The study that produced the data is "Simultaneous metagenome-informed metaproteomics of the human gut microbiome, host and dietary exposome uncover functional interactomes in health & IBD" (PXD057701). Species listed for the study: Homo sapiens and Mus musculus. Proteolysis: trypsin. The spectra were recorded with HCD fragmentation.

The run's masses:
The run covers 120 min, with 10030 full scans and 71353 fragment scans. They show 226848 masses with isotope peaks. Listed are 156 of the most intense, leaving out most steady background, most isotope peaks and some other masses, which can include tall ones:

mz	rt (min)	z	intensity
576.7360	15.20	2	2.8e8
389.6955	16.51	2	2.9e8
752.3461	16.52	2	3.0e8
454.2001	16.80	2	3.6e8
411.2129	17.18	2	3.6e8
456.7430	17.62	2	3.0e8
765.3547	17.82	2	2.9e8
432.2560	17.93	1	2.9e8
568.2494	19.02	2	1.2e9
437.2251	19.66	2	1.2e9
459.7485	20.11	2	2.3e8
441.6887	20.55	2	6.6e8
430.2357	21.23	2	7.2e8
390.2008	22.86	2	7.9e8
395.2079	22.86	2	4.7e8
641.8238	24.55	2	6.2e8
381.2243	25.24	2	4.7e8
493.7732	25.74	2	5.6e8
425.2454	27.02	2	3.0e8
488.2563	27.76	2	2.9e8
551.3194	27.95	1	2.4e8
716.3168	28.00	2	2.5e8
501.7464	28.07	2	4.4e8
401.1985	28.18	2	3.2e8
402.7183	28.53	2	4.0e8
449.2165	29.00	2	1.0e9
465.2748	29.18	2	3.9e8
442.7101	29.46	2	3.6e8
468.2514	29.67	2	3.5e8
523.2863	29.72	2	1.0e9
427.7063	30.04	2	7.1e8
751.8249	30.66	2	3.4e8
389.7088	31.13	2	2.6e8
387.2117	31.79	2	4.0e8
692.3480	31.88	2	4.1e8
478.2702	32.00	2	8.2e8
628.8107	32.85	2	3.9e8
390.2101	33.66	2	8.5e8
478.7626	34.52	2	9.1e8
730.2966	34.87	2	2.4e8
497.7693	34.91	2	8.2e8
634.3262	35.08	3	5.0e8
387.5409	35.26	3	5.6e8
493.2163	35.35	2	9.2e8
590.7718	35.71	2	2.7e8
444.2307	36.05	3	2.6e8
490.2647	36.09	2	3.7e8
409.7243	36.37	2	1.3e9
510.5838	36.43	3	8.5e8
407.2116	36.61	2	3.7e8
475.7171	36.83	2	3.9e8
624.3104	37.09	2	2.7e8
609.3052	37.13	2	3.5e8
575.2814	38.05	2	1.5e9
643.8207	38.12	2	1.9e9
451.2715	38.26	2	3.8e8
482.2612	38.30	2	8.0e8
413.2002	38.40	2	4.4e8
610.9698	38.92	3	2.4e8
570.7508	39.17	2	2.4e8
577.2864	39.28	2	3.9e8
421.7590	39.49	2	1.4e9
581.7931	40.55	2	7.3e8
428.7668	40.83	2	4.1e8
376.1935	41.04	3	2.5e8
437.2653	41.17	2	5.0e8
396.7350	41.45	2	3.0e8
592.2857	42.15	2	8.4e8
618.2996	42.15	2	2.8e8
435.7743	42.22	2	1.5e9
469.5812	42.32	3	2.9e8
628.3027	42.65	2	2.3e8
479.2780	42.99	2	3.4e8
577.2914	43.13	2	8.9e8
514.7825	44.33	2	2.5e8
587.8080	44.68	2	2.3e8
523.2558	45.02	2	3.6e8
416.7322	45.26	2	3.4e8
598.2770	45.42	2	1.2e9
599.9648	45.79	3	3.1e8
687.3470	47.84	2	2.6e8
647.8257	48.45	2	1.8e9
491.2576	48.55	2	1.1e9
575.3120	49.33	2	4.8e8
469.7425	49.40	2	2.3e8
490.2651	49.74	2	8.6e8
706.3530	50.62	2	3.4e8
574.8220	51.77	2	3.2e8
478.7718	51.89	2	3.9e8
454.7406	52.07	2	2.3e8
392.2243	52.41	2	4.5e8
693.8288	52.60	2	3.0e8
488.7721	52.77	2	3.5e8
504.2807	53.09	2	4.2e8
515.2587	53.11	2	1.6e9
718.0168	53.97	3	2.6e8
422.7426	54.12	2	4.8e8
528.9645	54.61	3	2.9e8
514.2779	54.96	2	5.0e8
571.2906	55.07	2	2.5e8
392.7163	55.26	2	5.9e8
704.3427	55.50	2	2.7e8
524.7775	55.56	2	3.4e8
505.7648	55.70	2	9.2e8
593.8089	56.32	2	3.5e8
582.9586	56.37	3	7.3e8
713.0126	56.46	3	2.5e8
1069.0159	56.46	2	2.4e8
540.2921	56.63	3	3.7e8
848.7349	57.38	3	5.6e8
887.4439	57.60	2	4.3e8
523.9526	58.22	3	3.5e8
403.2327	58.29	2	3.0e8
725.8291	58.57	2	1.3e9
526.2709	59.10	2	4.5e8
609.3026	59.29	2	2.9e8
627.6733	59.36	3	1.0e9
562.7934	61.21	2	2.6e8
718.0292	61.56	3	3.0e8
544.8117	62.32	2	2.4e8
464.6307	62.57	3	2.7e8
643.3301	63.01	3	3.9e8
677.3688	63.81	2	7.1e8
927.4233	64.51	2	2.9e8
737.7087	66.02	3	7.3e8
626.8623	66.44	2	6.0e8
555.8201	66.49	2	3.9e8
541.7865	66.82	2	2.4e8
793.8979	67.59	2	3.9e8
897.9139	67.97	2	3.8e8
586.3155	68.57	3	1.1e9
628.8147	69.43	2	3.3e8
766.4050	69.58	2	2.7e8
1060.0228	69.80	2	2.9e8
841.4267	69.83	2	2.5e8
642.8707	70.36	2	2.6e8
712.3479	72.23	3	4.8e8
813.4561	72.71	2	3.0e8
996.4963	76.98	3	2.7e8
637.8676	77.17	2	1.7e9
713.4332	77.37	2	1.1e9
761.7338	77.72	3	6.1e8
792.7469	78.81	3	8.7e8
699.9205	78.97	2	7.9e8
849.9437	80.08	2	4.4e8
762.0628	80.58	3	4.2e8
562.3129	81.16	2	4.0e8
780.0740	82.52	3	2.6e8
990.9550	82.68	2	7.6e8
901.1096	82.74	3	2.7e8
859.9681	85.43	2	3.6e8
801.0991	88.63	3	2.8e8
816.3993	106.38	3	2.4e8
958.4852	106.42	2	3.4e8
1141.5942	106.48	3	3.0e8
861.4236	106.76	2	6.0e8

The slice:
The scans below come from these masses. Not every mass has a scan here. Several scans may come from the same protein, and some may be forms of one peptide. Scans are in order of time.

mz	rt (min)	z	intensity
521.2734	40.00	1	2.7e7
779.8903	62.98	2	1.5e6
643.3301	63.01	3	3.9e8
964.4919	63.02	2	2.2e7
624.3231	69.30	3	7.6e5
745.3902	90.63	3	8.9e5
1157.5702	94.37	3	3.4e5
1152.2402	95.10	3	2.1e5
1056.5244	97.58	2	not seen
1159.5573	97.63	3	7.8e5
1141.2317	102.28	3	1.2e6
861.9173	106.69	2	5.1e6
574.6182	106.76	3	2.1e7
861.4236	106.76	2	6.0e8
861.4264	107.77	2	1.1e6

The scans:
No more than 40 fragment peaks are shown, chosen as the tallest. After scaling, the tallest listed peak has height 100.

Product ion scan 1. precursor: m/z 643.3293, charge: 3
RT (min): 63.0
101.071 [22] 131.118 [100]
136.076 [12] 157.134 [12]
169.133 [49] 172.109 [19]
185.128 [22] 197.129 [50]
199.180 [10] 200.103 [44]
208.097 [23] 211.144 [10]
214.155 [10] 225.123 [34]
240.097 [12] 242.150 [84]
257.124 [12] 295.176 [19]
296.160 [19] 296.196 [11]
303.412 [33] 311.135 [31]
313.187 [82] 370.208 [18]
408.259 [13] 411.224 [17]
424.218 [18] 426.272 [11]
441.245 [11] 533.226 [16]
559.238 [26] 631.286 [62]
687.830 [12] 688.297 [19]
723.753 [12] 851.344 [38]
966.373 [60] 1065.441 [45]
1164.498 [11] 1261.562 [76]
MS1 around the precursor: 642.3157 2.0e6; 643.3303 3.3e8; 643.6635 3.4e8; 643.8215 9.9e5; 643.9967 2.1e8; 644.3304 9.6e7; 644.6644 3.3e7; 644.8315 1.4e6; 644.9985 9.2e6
Ranked matches:
1. LQQALLPVVDYEHC[Carbamidomethyl]SR: 0.99
Source protein: Chymotrypsin-like elastase family member 3B (Cela3b, Q9CQ52, Mus musculus)
Annotation:
101.071 [22][immonium Q] 131.118 [100][n/a]
136.076 [12][immonium Y] 157.134 [12][AL-CO internal]
169.133 [49][PV-CO internal] 172.109 [19][QA-CO internal]
185.128 [22][AL internal] 197.129 [50][PV internal]
199.180 [10][n/a] 200.103 [44][QA internal]
208.097 [23][n/a] 211.144 [10][LP internal]
214.155 [10][a2] 225.123 [34][b2-NH3]
240.097 [12][n/a] 242.150 [84][b2]
257.124 [12][QQ internal] 295.176 [19][n/a]
296.160 [19][n/a] 296.196 [11][PVV internal]
303.412 [33][n/a] 311.135 [31][n/a]
313.187 [82][QAL internal] 370.208 [18][b3]
408.259 [13][n/a] 411.224 [17][PVVD internal]
424.218 [18][b4-NH3] 426.272 [11][QALL internal]
441.245 [11][b4] 533.226 [16][y8^2+]
559.238 [26][y4] 631.286 [62][y10^2+]
687.830 [12][y11^2+] 688.297 [19][n/a]
723.753 [12][n/a] 851.344 [38][y6]
966.373 [60][y7] 1065.441 [45][y8]
1164.498 [11][y9] 1261.562 [76][y10]

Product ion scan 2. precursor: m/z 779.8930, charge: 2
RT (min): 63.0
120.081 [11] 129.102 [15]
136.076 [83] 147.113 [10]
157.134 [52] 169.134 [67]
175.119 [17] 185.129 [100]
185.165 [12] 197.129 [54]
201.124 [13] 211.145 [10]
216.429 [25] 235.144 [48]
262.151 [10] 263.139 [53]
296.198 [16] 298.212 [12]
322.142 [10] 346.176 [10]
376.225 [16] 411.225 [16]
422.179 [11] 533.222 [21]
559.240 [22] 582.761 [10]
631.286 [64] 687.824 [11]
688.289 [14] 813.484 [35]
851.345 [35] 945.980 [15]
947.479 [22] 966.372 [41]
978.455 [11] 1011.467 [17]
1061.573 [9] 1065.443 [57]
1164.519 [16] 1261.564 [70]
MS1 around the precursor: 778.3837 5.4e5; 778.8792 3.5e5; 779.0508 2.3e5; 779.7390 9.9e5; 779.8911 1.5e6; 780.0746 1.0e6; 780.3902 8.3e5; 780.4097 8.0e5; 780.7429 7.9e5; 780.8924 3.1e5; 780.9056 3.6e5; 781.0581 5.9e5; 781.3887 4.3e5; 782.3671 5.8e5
Relative to scan 1, this peptide measures about 369.19 Da lighter. The two peak together, so the shorter may have broken off the longer in the ion source. Recurring here: that scan's y6, y7, y8, y8^2+, y9, y10, y10^2+ and y11^2+.
Ranked matches:
1. ALLPVVDYEHC[Carbamidomethyl]SR: 0.99
Source protein: Chymotrypsin-like elastase family member 3B (Cela3b, Q9CQ52, Mus musculus)
Annotation:
120.081 [11][n/a] 129.102 [15][n/a]
136.076 [83][immonium Y] 147.113 [10][n/a]
157.134 [52][a2] 169.134 [67][PV-CO internal]
175.119 [17][y1] 185.129 [100][b2]
185.165 [12][n/a] 197.129 [54][PV internal]
201.124 [13][n/a] 211.145 [10][LP internal]
216.429 [25][n/a] 235.144 [48][n/a]
262.151 [10][y2] 263.139 [53][n/a]
296.198 [16][PVV internal] 298.212 [12][b3]
322.142 [10][n/a] 346.176 [10][n/a]
376.225 [16][n/a] 411.225 [16][PVVD internal]
422.179 [11][y3] 533.222 [21][y8^2+]
559.240 [22][y4] 582.761 [10][y9^2+]
631.286 [64][y10^2+] 687.824 [11][y11^2+]
688.289 [14][y5] 813.484 [35][n/a]
851.345 [35][y6] 945.980 [15][n/a]
947.479 [22][n/a] 966.372 [41][y7]
978.455 [11][n/a] 1011.467 [17][n/a]
1061.573 [9][n/a] 1065.443 [57][y8]
1164.519 [16][y9] 1261.564 [70][y10]

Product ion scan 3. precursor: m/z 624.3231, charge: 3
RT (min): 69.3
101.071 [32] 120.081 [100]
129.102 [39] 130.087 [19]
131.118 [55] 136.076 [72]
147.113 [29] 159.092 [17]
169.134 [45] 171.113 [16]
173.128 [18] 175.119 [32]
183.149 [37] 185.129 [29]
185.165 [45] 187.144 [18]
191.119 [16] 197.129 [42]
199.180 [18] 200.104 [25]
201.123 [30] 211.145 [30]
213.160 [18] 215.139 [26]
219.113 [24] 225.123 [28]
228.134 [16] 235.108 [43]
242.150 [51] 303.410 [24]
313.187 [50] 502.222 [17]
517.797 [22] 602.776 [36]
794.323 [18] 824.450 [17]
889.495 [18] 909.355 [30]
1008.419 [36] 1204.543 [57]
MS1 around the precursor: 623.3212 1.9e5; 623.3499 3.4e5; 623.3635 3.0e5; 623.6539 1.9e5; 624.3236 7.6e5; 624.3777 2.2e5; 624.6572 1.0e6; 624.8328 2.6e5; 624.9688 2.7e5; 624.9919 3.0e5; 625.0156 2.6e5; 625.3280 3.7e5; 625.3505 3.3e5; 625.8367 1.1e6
Compared with scan 1, this peptide measures about 57.02 Da lighter. The peaks in common include scan 1's b2. Moved by the same mass: scan 1's y4 to 502.22, y6 to 794.32, y7 to 909.36, y8 to 1008.42, y10 to 1204.54.
Ranked matches:
1. LQQALLPVVDYEHCSR: 0.90
Source protein: Chymotrypsin-like elastase family member 3B (Cela3b, Q9CQ52, Mus musculus)
Annotation:
101.071 [32][immonium Q] 120.081 [100][n/a]
129.102 [39][n/a] 130.087 [19][n/a]
131.118 [55][n/a] 136.076 [72][immonium Y]
147.113 [29][n/a] 159.092 [17][n/a]
169.134 [45][n/a] 171.113 [16][n/a]
173.128 [18][n/a] 175.119 [32][y1]
183.149 [37][n/a] 185.129 [29][n/a]
185.165 [45][n/a] 187.144 [18][n/a]
191.119 [16][n/a] 197.129 [42][n/a]
199.180 [18][n/a] 200.104 [25][n/a]
201.123 [30][n/a] 211.145 [30][n/a]
213.160 [18][n/a] 215.139 [26][n/a]
219.113 [24][n/a] 225.123 [28][b2-NH3]
228.134 [16][n/a] 235.108 [43][n/a]
242.150 [51][b2] 303.410 [24][n/a]
313.187 [50][QAL internal] 502.222 [17][y4]
517.797 [22][n/a] 602.776 [36][y10^2+]
794.323 [18][y6] 824.450 [17][n/a]
889.495 [18][n/a] 909.355 [30][y7]
1008.419 [36][y8] 1204.543 [57][y10]

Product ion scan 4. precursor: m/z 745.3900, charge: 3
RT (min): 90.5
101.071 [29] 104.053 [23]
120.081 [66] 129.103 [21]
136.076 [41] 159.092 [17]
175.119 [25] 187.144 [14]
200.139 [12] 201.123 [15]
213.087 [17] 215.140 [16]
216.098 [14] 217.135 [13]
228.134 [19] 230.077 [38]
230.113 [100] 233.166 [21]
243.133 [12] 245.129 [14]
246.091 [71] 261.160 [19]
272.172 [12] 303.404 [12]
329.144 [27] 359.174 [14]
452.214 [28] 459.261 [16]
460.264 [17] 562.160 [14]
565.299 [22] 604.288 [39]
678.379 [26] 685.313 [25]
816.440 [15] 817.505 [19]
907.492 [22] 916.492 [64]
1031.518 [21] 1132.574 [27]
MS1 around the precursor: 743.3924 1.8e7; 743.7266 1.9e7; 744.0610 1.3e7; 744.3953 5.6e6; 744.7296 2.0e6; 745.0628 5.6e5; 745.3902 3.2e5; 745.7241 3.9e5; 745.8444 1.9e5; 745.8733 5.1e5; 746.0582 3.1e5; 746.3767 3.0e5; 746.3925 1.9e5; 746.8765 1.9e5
Ranked matches:
1. SAQLGDAVQLAC[Carbamidomethyl]LPPAGEILPN: 0.45
Source protein: Chymotrypsin-like elastase family member 3B (Cela3b, Q9CQ52, Mus musculus), if the peptide is right
Annotation:
101.071 [29][immonium Q] 104.053 [23][n/a]
120.081 [66][n/a] 129.103 [21][n/a]
136.076 [41][n/a] 159.092 [17][n/a]
175.119 [25][n/a] 187.144 [14][n/a]
200.139 [12][n/a] 201.123 [15][n/a]
213.087 [17][y2-NH3] 215.140 [16][n/a]
216.098 [14][n/a] 217.135 [13][n/a]
228.134 [19][n/a] 230.077 [38][n/a]
230.113 [100][y2] 233.166 [21][n/a]
243.133 [12][n/a] 245.129 [14][n/a]
246.091 [71][n/a] 261.160 [19][n/a]
272.172 [12][n/a] 303.404 [12][n/a]
329.144 [27][n/a] 359.174 [14][n/a]
452.214 [28][n/a] 459.261 [16][n/a]
460.264 [17][n/a] 562.160 [14][n/a]
565.299 [22][n/a] 604.288 [39][n/a]
678.379 [26][n/a] 685.313 [25][n/a]
816.440 [15][n/a] 817.505 [19][n/a]
907.492 [22][y9] 916.492 [64][n/a]
1031.518 [21][n/a] 1132.574 [27][n/a]

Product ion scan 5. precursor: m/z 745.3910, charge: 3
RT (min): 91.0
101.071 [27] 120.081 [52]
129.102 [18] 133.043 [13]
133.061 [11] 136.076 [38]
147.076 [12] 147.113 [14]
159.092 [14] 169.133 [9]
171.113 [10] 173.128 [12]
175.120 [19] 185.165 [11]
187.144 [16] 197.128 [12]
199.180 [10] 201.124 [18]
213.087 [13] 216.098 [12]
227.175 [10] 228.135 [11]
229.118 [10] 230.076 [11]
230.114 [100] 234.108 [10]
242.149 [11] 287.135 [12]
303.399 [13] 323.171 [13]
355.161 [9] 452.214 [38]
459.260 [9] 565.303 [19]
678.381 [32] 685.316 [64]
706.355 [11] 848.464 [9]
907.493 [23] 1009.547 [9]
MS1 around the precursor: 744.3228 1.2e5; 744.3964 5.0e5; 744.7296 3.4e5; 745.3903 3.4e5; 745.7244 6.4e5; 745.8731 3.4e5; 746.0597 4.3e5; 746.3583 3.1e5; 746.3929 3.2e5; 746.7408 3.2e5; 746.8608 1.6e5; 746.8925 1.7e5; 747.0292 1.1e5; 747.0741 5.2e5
Ranked matches:
1. SAQLGDAVQLAC[Carbamidomethyl]LPPAGEILPN: 0.60
Source protein: Chymotrypsin-like elastase family member 3B (Cela3b, Q9CQ52, Mus musculus), if the peptide is right
Annotation:
101.071 [27][immonium Q] 120.081 [52][n/a]
129.102 [18][n/a] 133.043 [13][immonium C(cam)]
133.061 [11][y1] 136.076 [38][n/a]
147.076 [12][n/a] 147.113 [14][n/a]
159.092 [14][n/a] 169.133 [9][n/a]
171.113 [10][n/a] 173.128 [12][n/a]
175.120 [19][n/a] 185.165 [11][n/a]
187.144 [16][n/a] 197.128 [12][n/a]
199.180 [10][n/a] 201.124 [18][n/a]
213.087 [13][y2-NH3] 216.098 [12][n/a]
227.175 [10][n/a] 228.135 [11][n/a]
229.118 [10][n/a] 230.076 [11][n/a]
230.114 [100][y2] 234.108 [10][n/a]
242.149 [11][n/a] 287.135 [12][b3]
303.399 [13][n/a] 323.171 [13][PPAG internal]
355.161 [9][PAGE internal] 452.214 [38][PPAGE internal]
459.260 [9][n/a] 565.303 [19][n/a]
678.381 [32][n/a] 685.316 [64][n/a]
706.355 [11][n/a] 848.464 [9][n/a]
907.493 [23][y9] 1009.547 [9][n/a]

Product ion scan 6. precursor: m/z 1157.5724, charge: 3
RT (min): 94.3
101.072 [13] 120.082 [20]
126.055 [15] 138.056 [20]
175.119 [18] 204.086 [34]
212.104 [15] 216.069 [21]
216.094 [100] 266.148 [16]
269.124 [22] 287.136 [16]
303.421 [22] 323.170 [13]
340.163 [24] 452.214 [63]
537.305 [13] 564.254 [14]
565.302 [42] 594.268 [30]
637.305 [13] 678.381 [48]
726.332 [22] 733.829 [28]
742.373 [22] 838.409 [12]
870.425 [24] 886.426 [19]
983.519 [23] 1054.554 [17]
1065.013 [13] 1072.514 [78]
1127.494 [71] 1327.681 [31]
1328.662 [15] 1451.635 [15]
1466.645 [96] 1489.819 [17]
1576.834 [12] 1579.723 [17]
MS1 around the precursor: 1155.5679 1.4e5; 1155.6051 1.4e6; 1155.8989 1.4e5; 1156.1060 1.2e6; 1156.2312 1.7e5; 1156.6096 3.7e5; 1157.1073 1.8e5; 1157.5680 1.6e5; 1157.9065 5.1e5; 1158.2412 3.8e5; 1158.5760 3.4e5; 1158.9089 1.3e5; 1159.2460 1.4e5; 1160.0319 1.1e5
Ranked matches:
1. SAQLGDAVQLAC[Carbamidomethyl]LPPAGEILPNGAPC[Carbamidomethyl]YISGW[Dioxidation]GR: 0.35
Source protein: Chymotrypsin-like elastase family member 3B (Cela3b, Q9CQ52, Mus musculus), if the peptide is right
Annotation:
101.072 [13][immonium Q] 120.082 [20][n/a]
126.055 [15][n/a] 138.056 [20][n/a]
175.119 [18][y1] 204.086 [34][n/a]
212.104 [15][PN internal] 216.069 [21][n/a]
216.094 [100][n/a] 266.148 [16][PPA internal]
269.124 [22][b3-H2O] 287.136 [16][b3]
303.421 [22][n/a] 323.170 [13][PPAG internal]
340.163 [24][PNGA internal] 452.214 [63][PPAGE internal]
537.305 [13][n/a] 564.254 [14][y9^2+]
565.302 [42][PPAGEI internal] 594.268 [30][y5]
637.305 [13][n/a] 678.381 [48][n/a]
726.332 [22][n/a] 733.829 [28][y13^2+]
742.373 [22][b8] 838.409 [12][y15-NH3^2+]
870.425 [24][b9] 886.426 [19][n/a]
983.519 [23][b10] 1054.554 [17][b11]
1065.013 [13][n/a] 1072.514 [78][y20^2+]
1127.494 [71][y9] 1327.681 [31][b13]
1328.662 [15][n/a] 1451.635 [15][n/a]
1466.645 [96][y13] 1489.819 [17][n/a]
1576.834 [12][n/a] 1579.723 [17][y14]

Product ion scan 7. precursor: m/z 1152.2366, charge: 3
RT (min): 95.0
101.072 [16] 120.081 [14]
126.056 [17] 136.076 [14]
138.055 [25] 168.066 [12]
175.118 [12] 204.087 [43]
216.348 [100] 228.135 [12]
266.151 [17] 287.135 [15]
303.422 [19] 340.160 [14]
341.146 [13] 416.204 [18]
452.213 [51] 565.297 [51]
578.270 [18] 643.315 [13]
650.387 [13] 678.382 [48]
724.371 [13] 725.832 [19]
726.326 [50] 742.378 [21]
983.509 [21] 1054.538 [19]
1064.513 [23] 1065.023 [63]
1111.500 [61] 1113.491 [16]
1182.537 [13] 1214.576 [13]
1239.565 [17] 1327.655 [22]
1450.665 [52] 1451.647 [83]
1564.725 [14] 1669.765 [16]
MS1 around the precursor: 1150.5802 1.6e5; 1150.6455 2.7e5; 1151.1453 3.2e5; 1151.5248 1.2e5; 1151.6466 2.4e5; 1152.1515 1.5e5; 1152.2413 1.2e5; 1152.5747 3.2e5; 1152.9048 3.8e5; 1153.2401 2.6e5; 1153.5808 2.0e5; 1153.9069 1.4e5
Ranked matches:
1. SAQLGDAVQLAC[Carbamidomethyl]LPPAGEILPNGAPC[Carbamidomethyl]YISGW[Oxidation]GR: 0.35
Source protein: Chymotrypsin-like elastase family member 3B (Cela3b, Q9CQ52, Mus musculus), if the peptide is right
Annotation:
101.072 [16][immonium Q] 120.081 [14][n/a]
126.056 [17][n/a] 136.076 [14][immonium Y]
138.055 [25][n/a] 168.066 [12][n/a]
175.118 [12][y1] 204.087 [43][n/a]
216.348 [100][n/a] 228.135 [12][n/a]
266.151 [17][PPA internal] 287.135 [15][b3]
303.422 [19][n/a] 340.160 [14][PNGA internal]
341.146 [13][n/a] 416.204 [18][y3-H2O]
452.213 [51][PPAGE internal] 565.297 [51][PPAGEI internal]
578.270 [18][y5] 643.315 [13][b7]
650.387 [13][n/a] 678.382 [48][n/a]
724.371 [13][b8-H2O] 725.832 [19][y13^2+]
726.326 [50][n/a] 742.378 [21][b8]
983.509 [21][b10] 1054.538 [19][b11]
1064.513 [23][y20^2+] 1065.023 [63][n/a]
1111.500 [61][y9] 1113.491 [16][n/a]
1182.537 [13][y10] 1214.576 [13][b12]
1239.565 [17][y11] 1327.655 [22][b13]
1450.665 [52][y13] 1451.647 [83][n/a]
1564.725 [14][n/a] 1669.765 [16][n/a]

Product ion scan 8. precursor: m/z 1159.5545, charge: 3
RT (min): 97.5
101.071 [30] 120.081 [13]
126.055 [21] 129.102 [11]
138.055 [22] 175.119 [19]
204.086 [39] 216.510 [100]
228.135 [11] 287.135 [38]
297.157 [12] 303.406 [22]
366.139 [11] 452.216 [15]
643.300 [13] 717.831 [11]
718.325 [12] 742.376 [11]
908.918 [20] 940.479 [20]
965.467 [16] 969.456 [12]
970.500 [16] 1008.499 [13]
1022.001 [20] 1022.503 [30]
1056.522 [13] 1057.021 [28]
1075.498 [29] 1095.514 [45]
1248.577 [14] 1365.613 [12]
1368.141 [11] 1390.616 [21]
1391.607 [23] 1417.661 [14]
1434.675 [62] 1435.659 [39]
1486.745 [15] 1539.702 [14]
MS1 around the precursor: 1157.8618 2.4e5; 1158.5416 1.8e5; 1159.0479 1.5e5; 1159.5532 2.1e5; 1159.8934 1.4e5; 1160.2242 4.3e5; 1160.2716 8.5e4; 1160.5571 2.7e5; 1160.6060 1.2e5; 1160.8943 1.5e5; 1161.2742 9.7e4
Ranked matches:
1. SAQLGDAVQLAC[Carbamidomethyl]LPPAGEILPNGAPC[Carbamidomethyl]YISGWGR, carrying a calcium ion in place of two protons (+37.947 Da) at an undetermined site: 0.40
Source protein: Chymotrypsin-like elastase family member 3B (Cela3b, Q9CQ52, Mus musculus), if the peptide is right
Annotation:
101.071 [30][immonium Q] 120.081 [13][n/a]
126.055 [21][n/a] 129.102 [11][n/a]
138.055 [22][n/a] 175.119 [19][y1]
204.086 [39][n/a] 216.510 [100][n/a]
228.135 [11][n/a] 287.135 [38][b3]
297.157 [12][n/a] 303.406 [22][n/a]
366.139 [11][n/a] 452.216 [15][n/a]
643.300 [13][b7] 717.831 [11][y13^2+]
718.325 [12][n/a] 742.376 [11][b8]
908.918 [20][n/a] 940.479 [20][n/a]
965.467 [16][n/a] 969.456 [12][n/a]
970.500 [16][n/a] 1008.499 [13][n/a]
1022.001 [20][n/a] 1022.503 [30][n/a]
1056.522 [13][n/a] 1057.021 [28][n/a]
1075.498 [29][y20^2+] 1095.514 [45][y9]
1248.577 [14][n/a] 1365.613 [12][n/a]
1368.141 [11][y25^2+] 1390.616 [21][n/a]
1391.607 [23][n/a] 1417.661 [14][y26^2+]
1434.675 [62][y13] 1435.659 [39][n/a]
1486.745 [15][n/a] 1539.702 [14][n/a]

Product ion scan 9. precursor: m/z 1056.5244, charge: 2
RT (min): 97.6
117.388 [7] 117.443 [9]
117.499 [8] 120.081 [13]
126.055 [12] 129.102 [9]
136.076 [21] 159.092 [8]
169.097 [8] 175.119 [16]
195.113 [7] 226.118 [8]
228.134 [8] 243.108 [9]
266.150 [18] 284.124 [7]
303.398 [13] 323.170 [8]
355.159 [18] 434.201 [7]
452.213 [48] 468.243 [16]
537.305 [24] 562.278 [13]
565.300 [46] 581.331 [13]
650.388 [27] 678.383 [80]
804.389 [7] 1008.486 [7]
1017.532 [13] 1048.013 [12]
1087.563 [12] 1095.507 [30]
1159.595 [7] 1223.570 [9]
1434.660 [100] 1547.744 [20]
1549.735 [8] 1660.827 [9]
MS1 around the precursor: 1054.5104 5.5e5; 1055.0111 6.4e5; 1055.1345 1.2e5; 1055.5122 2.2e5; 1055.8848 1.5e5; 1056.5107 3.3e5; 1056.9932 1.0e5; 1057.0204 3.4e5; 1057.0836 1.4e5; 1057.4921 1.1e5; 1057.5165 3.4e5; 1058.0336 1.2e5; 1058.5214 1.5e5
Ranked matches:
1. PPAGEILPNGAPC[Carbamidomethyl]YISGWGR: 0.99
Source protein: Chymotrypsin-like elastase family member 3B (Cela3b, Q9CQ52, Mus musculus)
Annotation:
117.388 [7][n/a] 117.443 [9][n/a]
117.499 [8][n/a] 120.081 [13][n/a]
126.055 [12][n/a] 129.102 [9][n/a]
136.076 [21][immonium Y] 159.092 [8][immonium W]
169.097 [8][PA internal] 175.119 [16][y1]
195.113 [7][b2] 226.118 [8][PAG internal]
228.134 [8][n/a] 243.108 [9][NGA internal]
266.150 [18][b3] 284.124 [7][n/a]
303.398 [13][n/a] 323.170 [8][b4]
355.159 [18][PAGE internal] 434.201 [7][b5-H2O]
452.213 [48][b5] 468.243 [16][PAGEI internal]
537.305 [24][a6] 562.278 [13][y5]
565.300 [46][b6] 581.331 [13][PAGEIL internal]
650.388 [27][a7] 678.383 [80][b7]
804.389 [7][n/a] 1008.486 [7][n/a]
1017.532 [13][b11] 1048.013 [12][prec-NH3^2+]
1087.563 [12][n/a] 1095.507 [30][y9]
1159.595 [7][n/a] 1223.570 [9][y11]
1434.660 [100][y13] 1547.744 [20][y14]
1549.735 [8][n/a] 1660.827 [9][y15]

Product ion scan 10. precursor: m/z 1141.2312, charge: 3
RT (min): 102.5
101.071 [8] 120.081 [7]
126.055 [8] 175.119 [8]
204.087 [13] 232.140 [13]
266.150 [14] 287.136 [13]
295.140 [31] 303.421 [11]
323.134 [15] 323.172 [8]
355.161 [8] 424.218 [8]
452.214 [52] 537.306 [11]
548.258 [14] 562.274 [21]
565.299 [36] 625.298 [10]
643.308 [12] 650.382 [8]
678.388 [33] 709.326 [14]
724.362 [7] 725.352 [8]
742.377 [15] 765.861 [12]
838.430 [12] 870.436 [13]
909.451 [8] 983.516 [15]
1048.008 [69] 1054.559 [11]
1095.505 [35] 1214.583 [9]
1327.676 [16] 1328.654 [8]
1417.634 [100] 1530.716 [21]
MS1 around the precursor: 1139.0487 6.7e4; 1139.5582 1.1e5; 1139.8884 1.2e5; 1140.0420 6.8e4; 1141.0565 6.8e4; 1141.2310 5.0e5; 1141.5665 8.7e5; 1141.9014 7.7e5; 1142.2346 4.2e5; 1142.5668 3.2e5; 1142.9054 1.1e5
Ranked matches:
1. SAQLGDAVQLAC[Carbamidomethyl]LPPAGEILPN[Ammonia-loss]GAPC[Carbamidomethyl]YISGWGR: 0.35
Source protein: Chymotrypsin-like elastase family member 3B (Cela3b, Q9CQ52, Mus musculus), if the peptide is right
Annotation:
101.071 [8][immonium Q] 120.081 [7][n/a]
126.055 [8][n/a] 175.119 [8][y1]
204.087 [13][n/a] 232.140 [13][y2]
266.150 [14][PPA internal] 287.136 [13][b3]
295.140 [31][n/a] 303.421 [11][n/a]
323.134 [15][PN[Ammonia-loss]GA internal] 323.172 [8][PPAG internal]
355.161 [8][PAGE internal] 424.218 [8][n/a]
452.214 [52][PPAGE internal] 537.306 [11][n/a]
548.258 [14][y9^2+] 562.274 [21][y5]
565.299 [36][PPAGEI internal] 625.298 [10][b7-H2O]
643.308 [12][b7] 650.382 [8][n/a]
678.388 [33][n/a] 709.326 [14][y13^2+]
724.362 [7][b8-H2O] 725.352 [8][b8-NH3]
742.377 [15][b8] 765.861 [12][y14^2+]
838.430 [12][y7] 870.436 [13][b9]
909.451 [8][n/a] 983.516 [15][b10]
1048.008 [69][y20^2+] 1054.559 [11][b11]
1095.505 [35][y9] 1214.583 [9][b12]
1327.676 [16][b13] 1328.654 [8][n/a]
1417.634 [100][y13] 1530.716 [21][y14]

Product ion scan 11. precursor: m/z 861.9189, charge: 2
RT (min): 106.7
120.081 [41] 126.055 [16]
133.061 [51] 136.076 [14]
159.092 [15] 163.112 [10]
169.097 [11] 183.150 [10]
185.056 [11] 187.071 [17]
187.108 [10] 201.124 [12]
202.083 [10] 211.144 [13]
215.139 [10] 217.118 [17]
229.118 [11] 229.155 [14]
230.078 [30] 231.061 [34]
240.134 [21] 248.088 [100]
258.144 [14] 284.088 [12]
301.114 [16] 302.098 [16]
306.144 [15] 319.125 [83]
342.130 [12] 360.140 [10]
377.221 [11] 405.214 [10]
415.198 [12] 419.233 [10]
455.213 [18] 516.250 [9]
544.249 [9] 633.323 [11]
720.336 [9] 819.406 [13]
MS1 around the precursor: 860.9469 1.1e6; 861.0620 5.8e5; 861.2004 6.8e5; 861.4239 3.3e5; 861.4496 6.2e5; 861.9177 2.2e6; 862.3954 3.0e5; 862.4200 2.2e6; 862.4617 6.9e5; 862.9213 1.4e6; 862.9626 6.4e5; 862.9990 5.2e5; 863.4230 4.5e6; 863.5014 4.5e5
Ranked matches:
1. VSAFIDWIEETIAN[Deamidated]N: 0.98
Source protein: Chymotrypsin-like elastase family member 3B (Cela3b, Q9CQ52, Mus musculus)
Annotation:
120.081 [41][immonium F] 126.055 [16][n/a]
133.061 [51][y1] 136.076 [14][n/a]
159.092 [15][immonium W] 163.112 [10][n/a]
169.097 [11][b2-H2O] 183.150 [10][n/a]
185.056 [11][n/a] 187.071 [17][AN[Deamidated] internal]
187.108 [10][b2] 201.124 [12][ID-CO internal]
202.083 [10][n/a] 211.144 [13][n/a]
215.139 [10][TI internal] 217.118 [17][n/a]
229.118 [11][ID internal] 229.155 [14][n/a]
230.078 [30][y2-H2O] 231.061 [34][y2-NH3]
240.134 [21][b3-H2O] 248.088 [100][y2]
258.144 [14][b3] 284.088 [12][n/a]
301.114 [16][y3-H2O] 302.098 [16][y3-NH3]
306.144 [15][SAF internal] 319.125 [83][y3]
342.130 [12][EET-H2O internal] 360.140 [10][EET internal]
377.221 [11][a4] 405.214 [10][b4]
415.198 [12][IDW internal] 419.233 [10][n/a]
455.213 [18][n/a] 516.250 [9][n/a]
544.249 [9][n/a] 633.323 [11][b6]
720.336 [9][n/a] 819.406 [13][b7]

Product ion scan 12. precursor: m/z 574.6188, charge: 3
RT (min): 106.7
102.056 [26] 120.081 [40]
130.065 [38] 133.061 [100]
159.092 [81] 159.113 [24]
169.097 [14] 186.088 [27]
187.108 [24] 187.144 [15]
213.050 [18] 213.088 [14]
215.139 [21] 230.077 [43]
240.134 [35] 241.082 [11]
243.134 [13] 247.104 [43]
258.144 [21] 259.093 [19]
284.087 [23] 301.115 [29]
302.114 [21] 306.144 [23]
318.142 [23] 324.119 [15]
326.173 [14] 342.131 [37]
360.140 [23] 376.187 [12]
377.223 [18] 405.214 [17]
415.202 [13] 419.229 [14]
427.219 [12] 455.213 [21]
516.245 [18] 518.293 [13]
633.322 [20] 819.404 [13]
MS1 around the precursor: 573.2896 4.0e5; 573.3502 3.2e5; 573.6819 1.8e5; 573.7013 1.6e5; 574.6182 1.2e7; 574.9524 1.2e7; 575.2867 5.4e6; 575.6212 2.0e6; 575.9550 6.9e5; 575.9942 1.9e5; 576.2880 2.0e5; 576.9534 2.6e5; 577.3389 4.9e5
Compared with scan 11, this peptide measures about 0.99 Da lighter. Shared peaks include scan 11's b2, b3, b4, b6, b7 and y1. Shifted by that mass: scan 11's y2 to 247.10, y3 to 318.14.
Ranked matches:
1. VSAFIDWIEETIANN: 0.99
Source protein: Chymotrypsin-like elastase family member 3B (Cela3b, Q9CQ52, Mus musculus)
Annotation:
102.056 [26][immonium E] 120.081 [40][immonium F]
130.065 [38][n/a] 133.061 [100][y1]
159.092 [81][immonium W] 159.113 [24][a2]
169.097 [14][b2-H2O] 186.088 [27][AN internal]
187.108 [24][b2] 187.144 [15][TI-CO internal]
213.050 [18][n/a] 213.088 [14][n/a]
215.139 [21][TI internal] 230.077 [43][y2-NH3]
240.134 [35][b3-H2O] 241.082 [11][EE-H2O internal]
243.134 [13][IE internal] 247.104 [43][y2]
258.144 [21][b3] 259.093 [19][EE internal]
284.087 [23][n/a] 301.115 [29][y3-NH3]
302.114 [21][DW internal] 306.144 [23][SAF internal]
318.142 [23][y3] 324.119 [15][n/a]
326.173 [14][n/a] 342.131 [37][EET-H2O internal]
360.140 [23][EET internal] 376.187 [12][FID internal]
377.223 [18][n/a] 405.214 [17][b4]
415.202 [13][n/a] 419.229 [14][SAFI internal]
427.219 [12][n/a] 455.213 [21][n/a]
516.245 [18][n/a] 518.293 [13][b5]
633.322 [20][b6] 819.404 [13][b7]

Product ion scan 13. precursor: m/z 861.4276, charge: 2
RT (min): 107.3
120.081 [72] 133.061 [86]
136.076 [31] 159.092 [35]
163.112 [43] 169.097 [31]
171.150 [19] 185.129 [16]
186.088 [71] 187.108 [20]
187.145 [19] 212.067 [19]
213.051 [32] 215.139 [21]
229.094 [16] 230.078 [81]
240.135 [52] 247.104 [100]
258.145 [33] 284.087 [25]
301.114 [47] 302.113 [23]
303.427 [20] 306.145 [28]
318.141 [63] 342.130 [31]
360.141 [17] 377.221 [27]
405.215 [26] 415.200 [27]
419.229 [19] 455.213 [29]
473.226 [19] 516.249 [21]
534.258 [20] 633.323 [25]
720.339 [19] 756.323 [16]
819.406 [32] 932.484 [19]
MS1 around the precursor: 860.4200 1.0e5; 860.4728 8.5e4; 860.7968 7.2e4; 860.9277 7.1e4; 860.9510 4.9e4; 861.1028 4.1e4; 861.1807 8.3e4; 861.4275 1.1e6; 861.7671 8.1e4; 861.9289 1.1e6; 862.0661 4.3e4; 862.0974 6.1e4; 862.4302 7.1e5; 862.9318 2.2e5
The same neutral mass as scan 12, at another charge. Recurring here: that scan's b2, b3, b4, b6, b7, y1, y2 and y3.
Ranked matches:
1. VSAFIDWIEETIANN: 0.99
Source protein: Chymotrypsin-like elastase family member 3B (Cela3b, Q9CQ52, Mus musculus)
Annotation:
120.081 [72][immonium F] 133.061 [86][y1]
136.076 [31][n/a] 159.092 [35][immonium W]
163.112 [43][n/a] 169.097 [31][b2-H2O]
171.150 [19][n/a] 185.129 [16][IA internal]
186.088 [71][AN internal] 187.108 [20][b2]
187.145 [19][TI-CO internal] 212.067 [19][n/a]
213.051 [32][n/a] 215.139 [21][TI internal]
229.094 [16][y2-H2O] 230.078 [81][y2-NH3]
240.135 [52][b3-H2O] 247.104 [100][y2]
258.145 [33][b3] 284.087 [25][n/a]
301.114 [47][y3-NH3] 302.113 [23][DW internal]
303.427 [20][n/a] 306.145 [28][SAF internal]
318.141 [63][y3] 342.130 [31][EET-H2O internal]
360.141 [17][EET internal] 377.221 [27][a4]
405.215 [26][b4] 415.200 [27][IDW internal]
419.229 [19][SAFI internal] 455.213 [29][n/a]
473.226 [19][IEET internal] 516.249 [21][n/a]
534.258 [20][n/a] 633.323 [25][b6]
720.339 [19][n/a] 756.323 [16][n/a]
819.406 [32][b7] 932.484 [19][b8]

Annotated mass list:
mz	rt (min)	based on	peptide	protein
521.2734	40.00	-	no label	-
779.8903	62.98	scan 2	ALLPVVDYEHC[Carbamidomethyl]SR	Cela3b
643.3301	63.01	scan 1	LQQALLPVVDYEHC[Carbamidomethyl]SR	Cela3b
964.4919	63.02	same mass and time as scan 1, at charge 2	LQQALLPVVDYEHC[Carbamidomethyl]SR	Cela3b
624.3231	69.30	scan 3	LQQALLPVVDYEHCSR	Cela3b
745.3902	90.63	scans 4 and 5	SAQLGDAVQLAC[Carbamidomethyl]LPPAGEILPN (uncertain)	Cela3b, if the peptide is right
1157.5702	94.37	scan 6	SAQLGDAVQLAC[Carbamidomethyl]LPPAGEILPNGAPC[Carbamidomethyl]YISGW[Dioxidation]GR (only a guess)	Cela3b, if the peptide is right
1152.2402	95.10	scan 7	SAQLGDAVQLAC[Carbamidomethyl]LPPAGEILPNGAPC[Carbamidomethyl]YISGW[Oxidation]GR (only a guess)	Cela3b, if the peptide is right
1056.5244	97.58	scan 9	PPAGEILPNGAPC[Carbamidomethyl]YISGWGR	Cela3b
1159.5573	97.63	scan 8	SAQLGDAVQLAC[Carbamidomethyl]LPPAGEILPNGAPC[Carbamidomethyl]YISGWGR, carrying a calcium ion in place of two protons (+37.947 Da) at an undetermined site (only a guess)	Cela3b, if the peptide is right
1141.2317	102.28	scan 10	SAQLGDAVQLAC[Carbamidomethyl]LPPAGEILPN[Ammonia-loss]GAPC[Carbamidomethyl]YISGWGR (only a guess)	Cela3b, if the peptide is right
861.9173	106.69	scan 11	VSAFIDWIEETIAN[Deamidated]N	Cela3b
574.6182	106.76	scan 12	VSAFIDWIEETIANN	Cela3b
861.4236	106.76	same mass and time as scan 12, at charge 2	VSAFIDWIEETIANN	Cela3b
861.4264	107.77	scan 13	VSAFIDWIEETIANN	Cela3b

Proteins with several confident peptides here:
- Scans 1, 2, 3, 9, 11, 12 and 13: 4 peptides of Chymotrypsin-like elastase family member 3B (Cela3b, Q9CQ52, Mus musculus). These scans cover residues 144-163, 174-189 and 255-269 of its 269 residues. Scans 4, 5, 6, 7, 8 and 10 may belong here too.